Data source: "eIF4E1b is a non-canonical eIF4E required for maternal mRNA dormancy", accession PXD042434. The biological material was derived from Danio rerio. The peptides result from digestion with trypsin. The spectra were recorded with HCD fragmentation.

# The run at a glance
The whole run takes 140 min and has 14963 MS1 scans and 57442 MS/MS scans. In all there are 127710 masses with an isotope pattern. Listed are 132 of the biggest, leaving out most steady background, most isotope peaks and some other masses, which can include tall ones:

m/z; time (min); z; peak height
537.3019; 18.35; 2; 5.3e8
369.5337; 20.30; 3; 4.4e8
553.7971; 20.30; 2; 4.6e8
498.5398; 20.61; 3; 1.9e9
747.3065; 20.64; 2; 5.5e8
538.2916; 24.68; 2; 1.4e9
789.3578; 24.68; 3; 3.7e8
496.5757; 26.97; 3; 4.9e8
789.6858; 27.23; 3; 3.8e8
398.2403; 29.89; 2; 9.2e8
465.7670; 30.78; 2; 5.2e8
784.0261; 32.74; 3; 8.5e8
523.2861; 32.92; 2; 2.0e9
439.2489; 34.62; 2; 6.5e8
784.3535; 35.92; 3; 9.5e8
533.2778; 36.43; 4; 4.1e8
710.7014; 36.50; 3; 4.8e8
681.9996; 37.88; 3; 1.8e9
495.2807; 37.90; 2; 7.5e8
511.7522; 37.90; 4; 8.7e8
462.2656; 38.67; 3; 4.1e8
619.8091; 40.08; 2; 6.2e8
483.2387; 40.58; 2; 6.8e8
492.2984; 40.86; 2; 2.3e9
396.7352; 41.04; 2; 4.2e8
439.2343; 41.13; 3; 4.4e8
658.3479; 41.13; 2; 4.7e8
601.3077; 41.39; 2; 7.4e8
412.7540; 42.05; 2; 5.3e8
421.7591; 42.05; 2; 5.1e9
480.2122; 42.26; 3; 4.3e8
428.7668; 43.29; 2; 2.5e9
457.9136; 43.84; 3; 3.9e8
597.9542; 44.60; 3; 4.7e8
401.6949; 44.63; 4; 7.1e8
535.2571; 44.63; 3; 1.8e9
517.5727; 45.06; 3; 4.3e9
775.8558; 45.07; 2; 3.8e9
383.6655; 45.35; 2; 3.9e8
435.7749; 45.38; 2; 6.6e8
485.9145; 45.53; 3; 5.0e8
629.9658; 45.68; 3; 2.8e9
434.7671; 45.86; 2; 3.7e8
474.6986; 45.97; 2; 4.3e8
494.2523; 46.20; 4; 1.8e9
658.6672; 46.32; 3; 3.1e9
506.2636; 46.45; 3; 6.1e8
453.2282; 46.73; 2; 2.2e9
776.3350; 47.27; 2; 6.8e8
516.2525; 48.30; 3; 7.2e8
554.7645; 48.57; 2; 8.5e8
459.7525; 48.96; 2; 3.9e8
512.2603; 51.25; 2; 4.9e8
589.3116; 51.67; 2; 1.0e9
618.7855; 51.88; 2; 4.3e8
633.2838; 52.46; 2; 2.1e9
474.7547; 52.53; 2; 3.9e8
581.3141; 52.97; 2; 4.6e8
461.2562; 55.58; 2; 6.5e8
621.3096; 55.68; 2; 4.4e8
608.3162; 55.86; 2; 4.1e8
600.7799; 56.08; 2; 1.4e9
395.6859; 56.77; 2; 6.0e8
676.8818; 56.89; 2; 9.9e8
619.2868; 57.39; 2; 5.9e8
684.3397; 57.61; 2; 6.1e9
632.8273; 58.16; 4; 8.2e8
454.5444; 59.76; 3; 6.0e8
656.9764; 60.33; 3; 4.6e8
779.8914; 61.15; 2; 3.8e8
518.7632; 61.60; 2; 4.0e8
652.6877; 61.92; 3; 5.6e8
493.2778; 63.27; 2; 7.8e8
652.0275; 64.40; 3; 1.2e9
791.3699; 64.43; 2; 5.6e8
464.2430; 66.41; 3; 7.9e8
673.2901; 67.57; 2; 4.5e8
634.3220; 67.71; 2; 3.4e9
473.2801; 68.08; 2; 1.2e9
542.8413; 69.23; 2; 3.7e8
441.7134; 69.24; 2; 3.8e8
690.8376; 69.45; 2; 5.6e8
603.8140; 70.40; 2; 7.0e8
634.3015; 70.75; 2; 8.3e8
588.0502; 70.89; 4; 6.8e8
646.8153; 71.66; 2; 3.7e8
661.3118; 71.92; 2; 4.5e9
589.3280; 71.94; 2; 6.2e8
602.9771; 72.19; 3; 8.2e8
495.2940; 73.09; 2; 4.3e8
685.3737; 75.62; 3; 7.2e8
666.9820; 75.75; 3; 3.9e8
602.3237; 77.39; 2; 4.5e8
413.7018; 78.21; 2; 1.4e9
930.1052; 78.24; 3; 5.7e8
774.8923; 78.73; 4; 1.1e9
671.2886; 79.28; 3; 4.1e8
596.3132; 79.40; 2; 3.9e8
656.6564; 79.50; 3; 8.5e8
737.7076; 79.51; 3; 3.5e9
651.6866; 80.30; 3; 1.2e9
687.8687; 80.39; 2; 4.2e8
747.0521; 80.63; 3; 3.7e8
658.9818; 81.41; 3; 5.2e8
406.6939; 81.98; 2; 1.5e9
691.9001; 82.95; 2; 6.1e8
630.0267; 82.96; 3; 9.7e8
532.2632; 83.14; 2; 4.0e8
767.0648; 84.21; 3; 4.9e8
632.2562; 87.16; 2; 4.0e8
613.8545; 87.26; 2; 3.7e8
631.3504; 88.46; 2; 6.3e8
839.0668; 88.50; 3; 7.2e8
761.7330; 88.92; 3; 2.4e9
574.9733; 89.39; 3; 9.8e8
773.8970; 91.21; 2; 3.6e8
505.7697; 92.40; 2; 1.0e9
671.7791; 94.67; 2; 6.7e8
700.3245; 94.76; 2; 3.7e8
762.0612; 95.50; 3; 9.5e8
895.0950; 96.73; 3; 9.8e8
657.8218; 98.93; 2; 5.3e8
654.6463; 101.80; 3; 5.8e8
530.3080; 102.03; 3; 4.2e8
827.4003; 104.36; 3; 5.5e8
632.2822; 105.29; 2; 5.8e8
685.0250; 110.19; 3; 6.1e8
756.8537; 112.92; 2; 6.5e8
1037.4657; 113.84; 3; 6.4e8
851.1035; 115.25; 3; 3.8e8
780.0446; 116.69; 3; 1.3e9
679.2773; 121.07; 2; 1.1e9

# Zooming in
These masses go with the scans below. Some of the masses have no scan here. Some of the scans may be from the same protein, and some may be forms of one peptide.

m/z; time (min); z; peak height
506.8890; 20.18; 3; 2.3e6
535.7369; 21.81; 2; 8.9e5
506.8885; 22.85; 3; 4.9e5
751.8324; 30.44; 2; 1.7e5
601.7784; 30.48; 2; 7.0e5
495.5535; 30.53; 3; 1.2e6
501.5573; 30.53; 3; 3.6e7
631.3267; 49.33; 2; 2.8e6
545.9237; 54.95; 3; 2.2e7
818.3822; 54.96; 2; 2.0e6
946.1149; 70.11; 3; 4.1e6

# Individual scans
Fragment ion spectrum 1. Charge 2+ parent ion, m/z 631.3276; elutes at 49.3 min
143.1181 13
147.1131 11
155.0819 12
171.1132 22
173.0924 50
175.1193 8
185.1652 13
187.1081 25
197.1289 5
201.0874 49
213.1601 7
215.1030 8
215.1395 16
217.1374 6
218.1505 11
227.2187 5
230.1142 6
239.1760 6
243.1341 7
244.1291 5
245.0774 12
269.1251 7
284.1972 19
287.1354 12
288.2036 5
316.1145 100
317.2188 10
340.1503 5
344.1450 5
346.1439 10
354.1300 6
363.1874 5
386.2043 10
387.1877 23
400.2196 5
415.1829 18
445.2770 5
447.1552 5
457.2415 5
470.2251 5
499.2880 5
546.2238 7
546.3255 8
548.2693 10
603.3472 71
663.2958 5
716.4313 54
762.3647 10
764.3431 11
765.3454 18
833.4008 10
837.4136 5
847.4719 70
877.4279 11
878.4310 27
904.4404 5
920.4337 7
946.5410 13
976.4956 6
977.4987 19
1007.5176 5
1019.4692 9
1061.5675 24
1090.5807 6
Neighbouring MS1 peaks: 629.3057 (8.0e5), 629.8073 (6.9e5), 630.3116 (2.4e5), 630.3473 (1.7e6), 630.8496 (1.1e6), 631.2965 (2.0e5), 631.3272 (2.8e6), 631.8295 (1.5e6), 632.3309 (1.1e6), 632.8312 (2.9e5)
Ion assignments: [(316.1145, "b3"), (603.3472, "y6"), (847.4719, "y8"), (716.4313, "y7"), (173.0924, "a2"), (201.0874, "b2"), (187.1081, "internal DV-CO"), (1061.5675, "y10"), (387.1877, "a4"), (415.1829, "b4"), (946.5410, "y9"), (245.0774, "internal ED"), (287.1354, "internal GTQ"), (147.1131, "y1"), (218.1505, "y2"), (386.2043, "internal GTQV"), (317.2188, "y3"), (346.1439, "internal DVM"), (215.1030, "internal DV"), (546.3255, "y5"), (269.1251, "internal GTQ-H2O"), (546.2238, "b5"), (230.1142, "internal TQ"), (400.2196, "internal IGTQ"), (445.2770, "y4"), (344.1450, "internal EDV")]
Top hit: AEDVMIGTQVAK, very high
Source protein: Prostaglandin reductase 1 (ptgr1.1, Q5PRB9)
Likely interfering peptide: VAIVITDGQTDK [z=2] - b2 171.1132, b3 284.1972, y3 363.1874, y5 548.2693, y6 663.2958, y7 764.3431, y8 877.4279, y9 976.4956

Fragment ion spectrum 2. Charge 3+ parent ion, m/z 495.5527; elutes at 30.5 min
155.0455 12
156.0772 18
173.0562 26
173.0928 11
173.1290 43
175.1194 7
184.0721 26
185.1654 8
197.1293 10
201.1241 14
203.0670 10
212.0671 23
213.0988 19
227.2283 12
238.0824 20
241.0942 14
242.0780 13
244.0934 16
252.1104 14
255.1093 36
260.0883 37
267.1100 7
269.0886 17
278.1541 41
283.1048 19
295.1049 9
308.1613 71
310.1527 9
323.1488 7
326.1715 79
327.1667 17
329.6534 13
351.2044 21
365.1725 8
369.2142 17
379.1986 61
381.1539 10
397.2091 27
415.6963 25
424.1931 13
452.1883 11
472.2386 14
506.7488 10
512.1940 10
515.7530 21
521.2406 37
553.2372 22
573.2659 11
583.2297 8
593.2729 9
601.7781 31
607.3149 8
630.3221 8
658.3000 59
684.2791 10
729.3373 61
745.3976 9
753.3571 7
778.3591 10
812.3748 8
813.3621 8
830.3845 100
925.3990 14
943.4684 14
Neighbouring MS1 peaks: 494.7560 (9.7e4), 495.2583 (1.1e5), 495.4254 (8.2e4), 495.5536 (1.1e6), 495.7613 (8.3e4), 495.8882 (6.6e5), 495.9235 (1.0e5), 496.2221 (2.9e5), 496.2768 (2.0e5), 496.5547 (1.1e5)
Ion assignments: [(830.3845, "y7"), (729.3373, "y6"), (658.3000, "y5"), (173.1290, "internal SL-CO"), (278.1541, "y2"), (260.0883, "internal GDS"), (521.2406, "y4"), (255.1093, "a4"), (601.7781, "y11++"), (184.0721, "a3"), (173.0562, "internal GD"), (415.6963, "y7++"), (212.0671, "b3"), (515.7530, "y9++"), (283.1048, "b4"), (244.0934, "internal NE"), (943.4684, "y8"), (252.1104, "internal HN"), (201.1241, "internal SL"), (472.2386, "y8++"), (329.6534, "y5++"), (242.0780, "internal GDS-H2O"), (424.1931, "internal TAHN"), (155.0455, "b2"), (452.1883, "internal AHNE"), (173.0928, "internal TA"), (573.2659, "y10++"), (381.1539, "internal HNE"), (203.0670, "internal DS"), (506.7488, "y9-H2O++"), (512.1940, "internal HNEM"), (310.1527, "internal TAH"), (813.3621, "y7-NH3"), (812.3748, "y7-H2O"), (365.1725, "y6++"), (323.1488, "internal AHN")]
Top hit: D[Dehydrated]GGAGDSLTAHNEMK, high
Source protein: Microfibril-associated glycoprotein 4-like (mfap4.14, A0A2R8RUH9)

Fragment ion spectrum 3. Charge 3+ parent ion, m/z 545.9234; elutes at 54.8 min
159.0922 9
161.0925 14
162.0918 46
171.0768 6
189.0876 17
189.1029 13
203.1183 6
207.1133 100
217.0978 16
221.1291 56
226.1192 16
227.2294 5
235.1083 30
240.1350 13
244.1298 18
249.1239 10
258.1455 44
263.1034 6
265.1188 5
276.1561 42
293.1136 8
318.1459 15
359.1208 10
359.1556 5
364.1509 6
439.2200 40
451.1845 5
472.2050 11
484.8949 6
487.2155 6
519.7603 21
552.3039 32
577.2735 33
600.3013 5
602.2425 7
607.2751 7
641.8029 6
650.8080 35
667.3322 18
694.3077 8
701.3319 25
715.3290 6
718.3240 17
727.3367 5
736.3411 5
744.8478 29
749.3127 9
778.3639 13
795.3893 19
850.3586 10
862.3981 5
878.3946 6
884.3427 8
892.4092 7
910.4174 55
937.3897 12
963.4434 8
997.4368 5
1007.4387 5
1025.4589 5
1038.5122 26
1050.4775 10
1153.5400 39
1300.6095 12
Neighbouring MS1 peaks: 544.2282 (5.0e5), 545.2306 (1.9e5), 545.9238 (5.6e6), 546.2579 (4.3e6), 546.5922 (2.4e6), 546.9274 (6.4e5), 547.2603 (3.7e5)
Ion assignments: [(207.1133, "a2"), (221.1291, "internal TF-CO"), (910.4174, "y7"), (258.1455, "y2-H2O"), (276.1561, "y2"), (439.2200, "y3"), (1153.5400, "y9"), (650.8080, "y10++"), (577.2735, "y9++"), (552.3039, "y4"), (235.1083, "b2"), (744.8478, "y12++"), (1038.5122, "y8"), (701.3319, "y11++"), (519.7603, "y8++"), (795.3893, "y6"), (244.1298, "internal DK"), (667.3322, "y5"), (189.0876, "internal ST"), (217.0978, "b2-H2O"), (318.1459, "b3-H2O"), (161.0925, "internal ST-CO"), (778.3639, "y6-NH3"), (1300.6095, "y10"), (472.2050, "internal DQDL"), (249.1239, "internal TF"), (359.1208, "internal DQD"), (293.1136, "internal YE"), (892.4092, "y7-H2O"), (263.1034, "internal FD"), (171.0768, "internal ST-H2O"), (364.1509, "internal TFD"), (487.2155, "internal DKDQ"), (641.8029, "y10-H2O++"), (359.1556, "internal DKD"), (736.3411, "y12-NH3++"), (265.1188, "internal YE-CO"), (451.1845, "internal STFD")]
Top hit: FSTFDKDQDLYEK, very high
Source protein: Microfibril-associated glycoprotein 4-like (mfap4.14, A0A2R8RUH9)

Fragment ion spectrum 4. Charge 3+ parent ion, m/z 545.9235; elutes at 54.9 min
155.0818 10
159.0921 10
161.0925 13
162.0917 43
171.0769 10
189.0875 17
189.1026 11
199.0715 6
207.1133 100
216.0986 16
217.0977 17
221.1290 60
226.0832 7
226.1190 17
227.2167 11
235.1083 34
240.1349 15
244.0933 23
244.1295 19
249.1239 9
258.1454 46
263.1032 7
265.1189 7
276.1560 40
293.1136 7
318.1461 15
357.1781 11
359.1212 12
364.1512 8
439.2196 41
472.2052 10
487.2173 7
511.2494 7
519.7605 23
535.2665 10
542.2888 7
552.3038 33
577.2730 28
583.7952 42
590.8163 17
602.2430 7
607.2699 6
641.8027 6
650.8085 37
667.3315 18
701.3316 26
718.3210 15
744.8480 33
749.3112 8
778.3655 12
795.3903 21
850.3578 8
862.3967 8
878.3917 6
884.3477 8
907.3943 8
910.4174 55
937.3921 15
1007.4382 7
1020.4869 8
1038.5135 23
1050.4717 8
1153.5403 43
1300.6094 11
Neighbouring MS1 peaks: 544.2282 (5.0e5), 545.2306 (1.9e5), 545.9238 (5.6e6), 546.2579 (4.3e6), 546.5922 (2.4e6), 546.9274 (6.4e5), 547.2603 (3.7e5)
Same precursor as scan 3 and at about the same time. Recurring here: that scan's y8, y8++, y9, y9++, y10, y10++, y11++ and y12++.
Ion assignments: [(207.1133, "a2"), (221.1290, "internal TF-CO"), (910.4174, "y7"), (258.1454, "y2-H2O"), (1153.5403, "y9"), (439.2196, "y3"), (276.1560, "y2"), (650.8085, "y10++"), (235.1083, "b2"), (744.8480, "y12++"), (552.3038, "y4"), (577.2730, "y9++"), (701.3316, "y11++"), (1038.5135, "y8"), (244.0933, "internal DQ"), (519.7605, "y8++"), (795.3903, "y6"), (244.1295, "internal DK"), (667.3315, "y5"), (217.0977, "b2-H2O"), (189.0875, "internal ST"), (216.0986, "internal DQ-CO"), (318.1461, "b3-H2O"), (161.0925, "internal ST-CO"), (778.3655, "y6-NH3"), (359.1212, "internal DQD"), (357.1781, "internal QDL"), (1300.6094, "y10"), (472.2052, "internal DQDL"), (171.0769, "internal ST-H2O"), (249.1239, "internal TF"), (364.1512, "internal TFD"), (265.1189, "internal YE-CO"), (293.1136, "internal YE"), (487.2173, "internal DKDQ"), (511.2494, "y8-NH3++"), (263.1032, "internal FD"), (641.8027, "y10-H2O++")]
Top hit: FSTFDKDQDLYEK, very high
Source protein: Microfibril-associated glycoprotein 4-like (mfap4.14, A0A2R8RUH9)

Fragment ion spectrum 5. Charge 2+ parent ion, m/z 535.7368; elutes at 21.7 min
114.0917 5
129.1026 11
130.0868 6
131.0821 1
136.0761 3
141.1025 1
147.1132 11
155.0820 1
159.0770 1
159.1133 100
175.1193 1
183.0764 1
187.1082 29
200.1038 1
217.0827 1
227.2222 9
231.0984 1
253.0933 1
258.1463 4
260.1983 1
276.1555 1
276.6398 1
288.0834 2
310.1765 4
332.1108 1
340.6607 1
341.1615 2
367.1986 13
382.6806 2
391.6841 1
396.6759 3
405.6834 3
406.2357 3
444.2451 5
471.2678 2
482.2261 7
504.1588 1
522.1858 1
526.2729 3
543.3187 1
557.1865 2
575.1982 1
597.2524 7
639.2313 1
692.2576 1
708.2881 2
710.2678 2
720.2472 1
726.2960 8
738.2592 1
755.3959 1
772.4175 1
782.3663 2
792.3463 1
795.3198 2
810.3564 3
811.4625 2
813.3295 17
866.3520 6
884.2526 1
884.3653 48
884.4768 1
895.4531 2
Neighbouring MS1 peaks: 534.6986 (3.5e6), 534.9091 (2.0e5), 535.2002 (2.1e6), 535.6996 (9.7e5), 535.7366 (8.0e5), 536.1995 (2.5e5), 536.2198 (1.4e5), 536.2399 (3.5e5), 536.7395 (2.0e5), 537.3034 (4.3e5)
Ion assignments: [(159.1133, "a2"), (884.3653, "y8"), (187.1082, "b2"), (813.3295, "y7"), (367.1986, "y3"), (129.1026, "y1-H2O"), (147.1132, "y1"), (726.2960, "y6"), (597.2524, "y5"), (482.2261, "y4"), (130.0868, "y1-NH3"), (866.3520, "y8-H2O"), (310.1765, "y2"), (258.1463, "b3"), (136.0761, "imm Y"), (708.2881, "y6-H2O"), (795.3198, "y7-H2O"), (288.0834, "internal DDG"), (217.0827, "internal SE"), (131.0821, "internal AS-CO"), (159.0770, "internal AS"), (332.1108, "internal SED")]
Top hit: SVASEDDGYK, very high
Source protein: Microfibril-associated glycoprotein 4-like (mfap4.14, A0A2R8RUH9)

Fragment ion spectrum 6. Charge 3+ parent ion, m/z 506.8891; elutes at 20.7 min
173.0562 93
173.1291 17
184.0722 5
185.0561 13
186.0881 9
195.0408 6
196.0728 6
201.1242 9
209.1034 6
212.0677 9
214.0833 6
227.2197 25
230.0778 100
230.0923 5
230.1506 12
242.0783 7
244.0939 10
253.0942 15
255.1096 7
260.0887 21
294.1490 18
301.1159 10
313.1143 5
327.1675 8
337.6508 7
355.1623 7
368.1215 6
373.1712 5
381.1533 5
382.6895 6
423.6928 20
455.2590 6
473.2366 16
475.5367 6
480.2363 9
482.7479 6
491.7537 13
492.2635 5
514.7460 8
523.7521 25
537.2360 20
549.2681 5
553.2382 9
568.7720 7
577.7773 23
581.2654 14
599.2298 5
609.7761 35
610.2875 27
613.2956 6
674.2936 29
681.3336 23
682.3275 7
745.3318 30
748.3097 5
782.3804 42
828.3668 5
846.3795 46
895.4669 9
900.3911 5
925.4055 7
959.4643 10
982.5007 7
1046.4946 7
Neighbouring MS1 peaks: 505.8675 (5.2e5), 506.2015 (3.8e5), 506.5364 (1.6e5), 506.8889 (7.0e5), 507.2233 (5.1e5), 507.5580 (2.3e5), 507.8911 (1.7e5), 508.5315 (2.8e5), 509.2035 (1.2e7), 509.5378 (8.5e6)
Ion assignments: [(230.0778, "b3"), (173.0562, "b2"), (846.3795, "y7"), (782.3804, "y7-CH4SO"), (609.7761, "y11++"), (745.3318, "y6"), (674.2936, "y5"), (523.7521, "y9++"), (681.3336, "y6-CH4SO"), (577.7773, "y11-CH4SO++"), (260.0887, "internal GDS"), (423.6928, "y7++"), (537.2360, "y4"), (294.1490, "y2"), (173.1291, "internal SL-CO"), (473.2366, "y4-CH4SO"), (581.2654, "y10++"), (491.7537, "y9-CH4SO++"), (230.1506, "y2-CH4SO"), (301.1159, "b4"), (244.0939, "internal NE"), (959.4643, "y8"), (186.0881, "internal GGA"), (480.2363, "y8++"), (201.1242, "internal SL"), (212.0677, "b3-H2O"), (895.4669, "y8-CH4SO"), (514.7460, "y9-H2O++"), (982.5007, "y9-CH4SO"), (337.6508, "y5++"), (242.0783, "internal GDS-H2O"), (1046.4946, "y9"), (209.1034, "internal AH"), (828.3668, "y7-H2O"), (381.1533, "internal HNE"), (373.1712, "y6++"), (549.2681, "y10-CH4SO++")]
Top hit: DGGAGDSLTAHNEM[Oxidation]K, very high
Source protein: Microfibril-associated glycoprotein 4-like (mfap4.14, A0A2R8RUH9)

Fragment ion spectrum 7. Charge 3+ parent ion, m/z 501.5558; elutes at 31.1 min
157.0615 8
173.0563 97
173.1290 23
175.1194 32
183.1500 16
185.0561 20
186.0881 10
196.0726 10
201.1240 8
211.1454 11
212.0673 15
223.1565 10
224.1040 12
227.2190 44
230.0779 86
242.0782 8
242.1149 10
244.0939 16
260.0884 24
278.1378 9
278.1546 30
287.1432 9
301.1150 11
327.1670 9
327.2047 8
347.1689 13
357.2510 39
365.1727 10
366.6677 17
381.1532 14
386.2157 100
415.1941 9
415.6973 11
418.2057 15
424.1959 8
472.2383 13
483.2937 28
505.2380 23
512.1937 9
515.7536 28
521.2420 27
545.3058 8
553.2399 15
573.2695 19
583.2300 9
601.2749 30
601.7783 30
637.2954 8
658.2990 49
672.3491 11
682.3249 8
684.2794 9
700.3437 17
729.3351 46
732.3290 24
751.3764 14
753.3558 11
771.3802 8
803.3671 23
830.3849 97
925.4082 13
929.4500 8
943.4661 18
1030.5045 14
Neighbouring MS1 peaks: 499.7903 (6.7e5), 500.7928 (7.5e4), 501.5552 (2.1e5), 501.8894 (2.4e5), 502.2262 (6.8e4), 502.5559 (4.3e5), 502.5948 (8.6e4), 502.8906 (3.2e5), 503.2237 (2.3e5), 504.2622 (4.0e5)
Compared with scan 6, the neutral mass is about 16.00 Da lighter. Recurring here: scan 6's b2, b3 and b4. Shifted by that mass, divided by the ion's charge: that scan's y2 to 278.1546, y4 to 521.2420, y5 to 658.2990, y6 to 729.3351, y6++ to 365.1727.
Ion assignments: [(173.0563, "b2"), (830.3849, "y7"), (230.0779, "b3"), (658.2990, "y5"), (729.3351, "y6"), (601.7783, "y11++"), (278.1546, "y2"), (515.7536, "y9++"), (521.2420, "y4"), (260.0884, "internal GDS"), (173.1290, "internal SL-CO"), (573.2695, "y10++"), (943.4661, "y8"), (244.0939, "internal NE"), (212.0673, "b3-H2O"), (381.1532, "internal HNE"), (1030.5045, "y9"), (472.2383, "y8++"), (415.6973, "y7++"), (301.1150, "b4"), (186.0881, "internal GGA"), (365.1727, "y6++"), (512.1937, "internal HNEM"), (637.2954, "y12++"), (201.1240, "internal SL"), (242.0782, "internal GDS-H2O"), (424.1959, "internal TAHN")]
Top hit: DGGAGDSLTAHNEMK, very high
Source protein: Microfibril-associated glycoprotein 4-like (mfap4.14, A0A2R8RUH9)

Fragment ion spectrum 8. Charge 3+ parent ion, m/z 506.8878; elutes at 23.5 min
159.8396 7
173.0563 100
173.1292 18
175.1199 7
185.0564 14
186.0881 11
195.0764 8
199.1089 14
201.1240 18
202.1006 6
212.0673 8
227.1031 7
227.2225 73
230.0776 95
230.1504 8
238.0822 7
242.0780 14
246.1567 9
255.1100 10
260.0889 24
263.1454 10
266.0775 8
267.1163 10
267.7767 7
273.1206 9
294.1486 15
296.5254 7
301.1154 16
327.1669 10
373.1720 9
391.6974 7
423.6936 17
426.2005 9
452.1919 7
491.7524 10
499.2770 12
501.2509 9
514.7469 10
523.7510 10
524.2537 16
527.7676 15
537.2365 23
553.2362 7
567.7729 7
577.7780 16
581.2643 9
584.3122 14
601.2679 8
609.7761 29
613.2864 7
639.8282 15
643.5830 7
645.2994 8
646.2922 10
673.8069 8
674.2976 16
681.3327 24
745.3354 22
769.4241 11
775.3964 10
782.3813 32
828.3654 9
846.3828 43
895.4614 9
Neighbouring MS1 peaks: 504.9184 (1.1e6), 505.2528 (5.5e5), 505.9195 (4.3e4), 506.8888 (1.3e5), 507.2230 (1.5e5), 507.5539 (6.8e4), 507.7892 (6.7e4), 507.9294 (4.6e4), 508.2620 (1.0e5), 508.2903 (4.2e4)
Same precursor as scan 6, but 3 min later. Shared peaks include scan 6's y5, y6, y6++, y7, y7++, y9++, y10++ and y11++.
Ion assignments: [(173.0563, "b2"), (230.0776, "b3"), (846.3828, "y7"), (782.3813, "y7-CH4SO"), (609.7761, "y11++"), (260.0889, "internal GDS"), (681.3327, "y6-CH4SO"), (537.2365, "y4"), (745.3354, "y6"), (173.1292, "internal SL-CO"), (201.1240, "internal SL"), (423.6936, "y7++"), (674.2976, "y5"), (577.7780, "y11-CH4SO++"), (301.1154, "b4"), (294.1486, "y2"), (242.0780, "internal GDS-H2O"), (186.0881, "internal GGA"), (491.7524, "y9-CH4SO++"), (514.7469, "y9-H2O++"), (523.7510, "y9++"), (828.3654, "y7-H2O"), (895.4614, "y8-CH4SO"), (373.1720, "y6++"), (581.2643, "y10++"), (273.1206, "a4"), (673.8069, "y13++"), (212.0673, "b3-H2O"), (230.1504, "y2-CH4SO"), (601.2679, "y11-NH3++"), (645.2994, "y12++"), (391.6974, "y7-CH4SO++"), (452.1919, "internal AHNE")]
Top hit: DGGAGDSLTAHNEM[Oxidation]K, very high
Source protein: Microfibril-associated glycoprotein 4-like (mfap4.14, A0A2R8RUH9)

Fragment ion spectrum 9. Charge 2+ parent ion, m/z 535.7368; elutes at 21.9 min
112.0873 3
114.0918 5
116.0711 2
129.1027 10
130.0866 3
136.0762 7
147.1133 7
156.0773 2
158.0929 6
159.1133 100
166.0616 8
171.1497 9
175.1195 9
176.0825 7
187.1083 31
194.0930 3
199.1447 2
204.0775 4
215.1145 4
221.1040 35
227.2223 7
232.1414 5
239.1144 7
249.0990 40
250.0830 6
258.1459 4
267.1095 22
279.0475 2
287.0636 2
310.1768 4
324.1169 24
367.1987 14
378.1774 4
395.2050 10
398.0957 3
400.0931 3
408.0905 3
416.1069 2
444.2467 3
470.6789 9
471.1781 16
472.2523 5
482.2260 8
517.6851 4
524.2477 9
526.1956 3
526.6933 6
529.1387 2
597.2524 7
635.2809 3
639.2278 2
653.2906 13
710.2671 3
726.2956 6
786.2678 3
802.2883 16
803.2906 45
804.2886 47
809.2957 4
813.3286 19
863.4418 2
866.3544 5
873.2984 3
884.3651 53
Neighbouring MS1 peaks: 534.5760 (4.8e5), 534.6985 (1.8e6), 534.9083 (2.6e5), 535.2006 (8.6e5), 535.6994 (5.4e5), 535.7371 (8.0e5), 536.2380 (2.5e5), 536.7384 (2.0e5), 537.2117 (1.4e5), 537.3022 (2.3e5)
The same precursor as scan 5 and at about the same time. Recurring here: that scan's y1, y2, y3, y4, y5, y6, y7 and y8.
Ion assignments: [(159.1133, "a2"), (884.3651, "y8"), (187.1083, "b2"), (813.3286, "y7"), (367.1987, "y3"), (129.1027, "y1-H2O"), (482.2260, "y4"), (136.0762, "imm Y"), (147.1133, "y1"), (597.2524, "y5"), (726.2956, "y6"), (866.3544, "y8-H2O"), (258.1459, "b3"), (310.1768, "y2"), (130.0866, "y1-NH3")]
Top hit: SVASEDDGYK, very high
Source protein: Microfibril-associated glycoprotein 4-like (mfap4.14, A0A2R8RUH9)

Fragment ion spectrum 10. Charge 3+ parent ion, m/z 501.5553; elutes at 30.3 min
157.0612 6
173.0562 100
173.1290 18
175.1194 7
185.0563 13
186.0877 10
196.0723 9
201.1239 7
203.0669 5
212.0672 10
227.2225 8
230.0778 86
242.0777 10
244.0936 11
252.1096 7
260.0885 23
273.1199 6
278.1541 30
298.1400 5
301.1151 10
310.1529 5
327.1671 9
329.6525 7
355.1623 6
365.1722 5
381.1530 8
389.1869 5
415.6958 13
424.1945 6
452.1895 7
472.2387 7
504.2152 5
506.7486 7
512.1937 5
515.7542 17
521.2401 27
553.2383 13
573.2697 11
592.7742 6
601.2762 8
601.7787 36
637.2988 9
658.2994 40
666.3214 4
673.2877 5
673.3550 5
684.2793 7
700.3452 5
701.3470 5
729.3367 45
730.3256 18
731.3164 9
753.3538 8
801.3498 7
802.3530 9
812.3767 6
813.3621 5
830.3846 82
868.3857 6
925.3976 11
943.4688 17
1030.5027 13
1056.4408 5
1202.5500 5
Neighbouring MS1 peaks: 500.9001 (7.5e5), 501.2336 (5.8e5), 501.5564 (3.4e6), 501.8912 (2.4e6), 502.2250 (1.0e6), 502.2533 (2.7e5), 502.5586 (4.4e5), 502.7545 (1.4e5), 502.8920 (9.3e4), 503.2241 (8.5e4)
The same precursor as scan 7. The peaks in common include that scan's y7++, y8, y8++, y9, y9++, y10++, y11++ and y12++.
Ion assignments: [(173.0562, "b2"), (230.0778, "b3"), (830.3846, "y7"), (729.3367, "y6"), (658.2994, "y5"), (601.7787, "y11++"), (278.1541, "y2"), (521.2401, "y4"), (260.0885, "internal GDS"), (173.1290, "internal SL-CO"), (515.7542, "y9++"), (943.4688, "y8"), (185.0563, "internal DS-H2O"), (415.6958, "y7++"), (1030.5027, "y9"), (244.0936, "internal NE"), (573.2697, "y10++"), (242.0777, "internal GDS-H2O"), (212.0672, "b3-H2O"), (301.1151, "b4"), (186.0877, "internal GGA"), (637.2988, "y12++"), (381.1530, "internal HNE"), (472.2387, "y8++"), (452.1895, "internal AHNE"), (506.7486, "y9-H2O++"), (252.1096, "internal HN"), (329.6525, "y5++"), (201.1239, "internal SL"), (592.7742, "y11-H2O++"), (812.3767, "y7-H2O"), (424.1945, "internal TAHN"), (273.1199, "a4"), (1202.5500, "y11"), (365.1722, "y6++"), (389.1869, "y3-H2O"), (203.0669, "internal DS"), (512.1937, "internal HNEM"), (310.1529, "internal TAH"), (813.3621, "y7-NH3"), (504.2152, "y4-NH3")]
Top hit: DGGAGDSLTAHNEMK, very high
Source protein: Microfibril-associated glycoprotein 4-like (mfap4.14, A0A2R8RUH9)

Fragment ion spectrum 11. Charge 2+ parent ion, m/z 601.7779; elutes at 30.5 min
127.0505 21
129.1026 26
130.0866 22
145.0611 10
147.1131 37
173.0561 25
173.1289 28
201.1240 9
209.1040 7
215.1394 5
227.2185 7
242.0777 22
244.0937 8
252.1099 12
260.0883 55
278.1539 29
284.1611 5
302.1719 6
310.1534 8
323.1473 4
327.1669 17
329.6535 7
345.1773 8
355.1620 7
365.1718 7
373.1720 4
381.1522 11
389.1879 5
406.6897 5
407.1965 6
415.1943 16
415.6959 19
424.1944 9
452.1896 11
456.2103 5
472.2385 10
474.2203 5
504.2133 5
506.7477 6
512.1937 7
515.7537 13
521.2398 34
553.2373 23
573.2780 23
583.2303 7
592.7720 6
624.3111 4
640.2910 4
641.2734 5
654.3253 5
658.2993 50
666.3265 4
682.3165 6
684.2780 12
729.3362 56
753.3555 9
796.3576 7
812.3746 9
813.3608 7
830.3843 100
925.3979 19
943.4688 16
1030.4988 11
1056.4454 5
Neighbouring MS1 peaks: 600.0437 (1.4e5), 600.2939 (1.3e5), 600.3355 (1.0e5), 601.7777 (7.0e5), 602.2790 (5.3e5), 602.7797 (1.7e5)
Compared with scan 10, this peptide measures about 300.10 Da lighter. The peaks in common include that scan's y6, y6++, y7, y7++, y8, y8++, y9 and y9++.
Ion assignments: [(830.3843, "y7"), (729.3362, "y6"), (260.0883, "b3"), (658.2993, "y5"), (147.1131, "y1"), (521.2398, "y4"), (278.1539, "y2"), (173.1289, "internal SL-CO"), (129.1026, "y1-H2O"), (173.0561, "b2"), (242.0777, "b3-H2O"), (130.0866, "y1-NH3"), (925.3979, "b9"), (415.6959, "y7++"), (943.4688, "y8"), (515.7537, "y9++"), (252.1099, "internal HN"), (452.1896, "internal AHNE"), (381.1522, "internal HNE"), (1030.4988, "y9"), (145.0611, "a2"), (472.2385, "y8++"), (424.1944, "internal TAHN"), (201.1240, "internal SL"), (812.3746, "y7-H2O"), (310.1534, "internal TAH"), (345.1773, "a4"), (244.0937, "internal NE"), (813.3608, "y7-NH3"), (329.6535, "y5++"), (512.1937, "internal HNEM"), (355.1620, "b4-H2O"), (365.1718, "y6++"), (796.3576, "b8"), (209.1040, "internal AH"), (682.3165, "b7"), (592.7720, "precursor-H2O++"), (302.1719, "internal SLT"), (506.7477, "y9-H2O++"), (407.1965, "y3"), (456.2103, "b5-H2O"), (1056.4454, "b10"), (504.2133, "y4-NH3"), (641.2734, "y5-NH3"), (215.1394, "internal LT"), (654.3253, "a7"), (389.1879, "y3-H2O"), (284.1611, "internal SLT-H2O"), (474.2203, "b5"), (406.6897, "y7-H2O++"), (323.1473, "internal AHN"), (373.1720, "b4"), (640.2910, "y5-H2O")]
Top hit: GDSLTAHNEMK, very high
Source protein: Microfibril-associated glycoprotein 4-like (mfap4.14, A0A2R8RUH9)

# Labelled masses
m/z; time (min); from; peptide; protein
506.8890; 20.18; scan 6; DGGAGDSLTAHNEM[Oxidation]K; mfap4.14
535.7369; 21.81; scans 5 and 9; SVASEDDGYK; mfap4.14
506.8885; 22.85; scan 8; DGGAGDSLTAHNEM[Oxidation]K; mfap4.14
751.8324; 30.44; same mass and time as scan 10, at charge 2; DGGAGDSLTAHNEMK; mfap4.14
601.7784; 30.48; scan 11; GDSLTAHNEMK; mfap4.14
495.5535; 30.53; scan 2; D[Dehydrated]GGAGDSLTAHNEMK; mfap4.14
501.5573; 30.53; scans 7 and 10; DGGAGDSLTAHNEMK; mfap4.14
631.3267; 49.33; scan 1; AEDVMIGTQVAK; ptgr1.1
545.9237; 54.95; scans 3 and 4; FSTFDKDQDLYEK; mfap4.14
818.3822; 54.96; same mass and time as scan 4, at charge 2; FSTFDKDQDLYEK; mfap4.14
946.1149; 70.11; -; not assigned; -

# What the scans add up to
- Scans 2, 3, 4, 5, 6, 7, 8, 9, 10 and 11: 4 peptides of Microfibril-associated glycoprotein 4-like (mfap4.14, A0A2R8RUH9). These scans cover residues 139-148 and 156-183 of its 245 residues.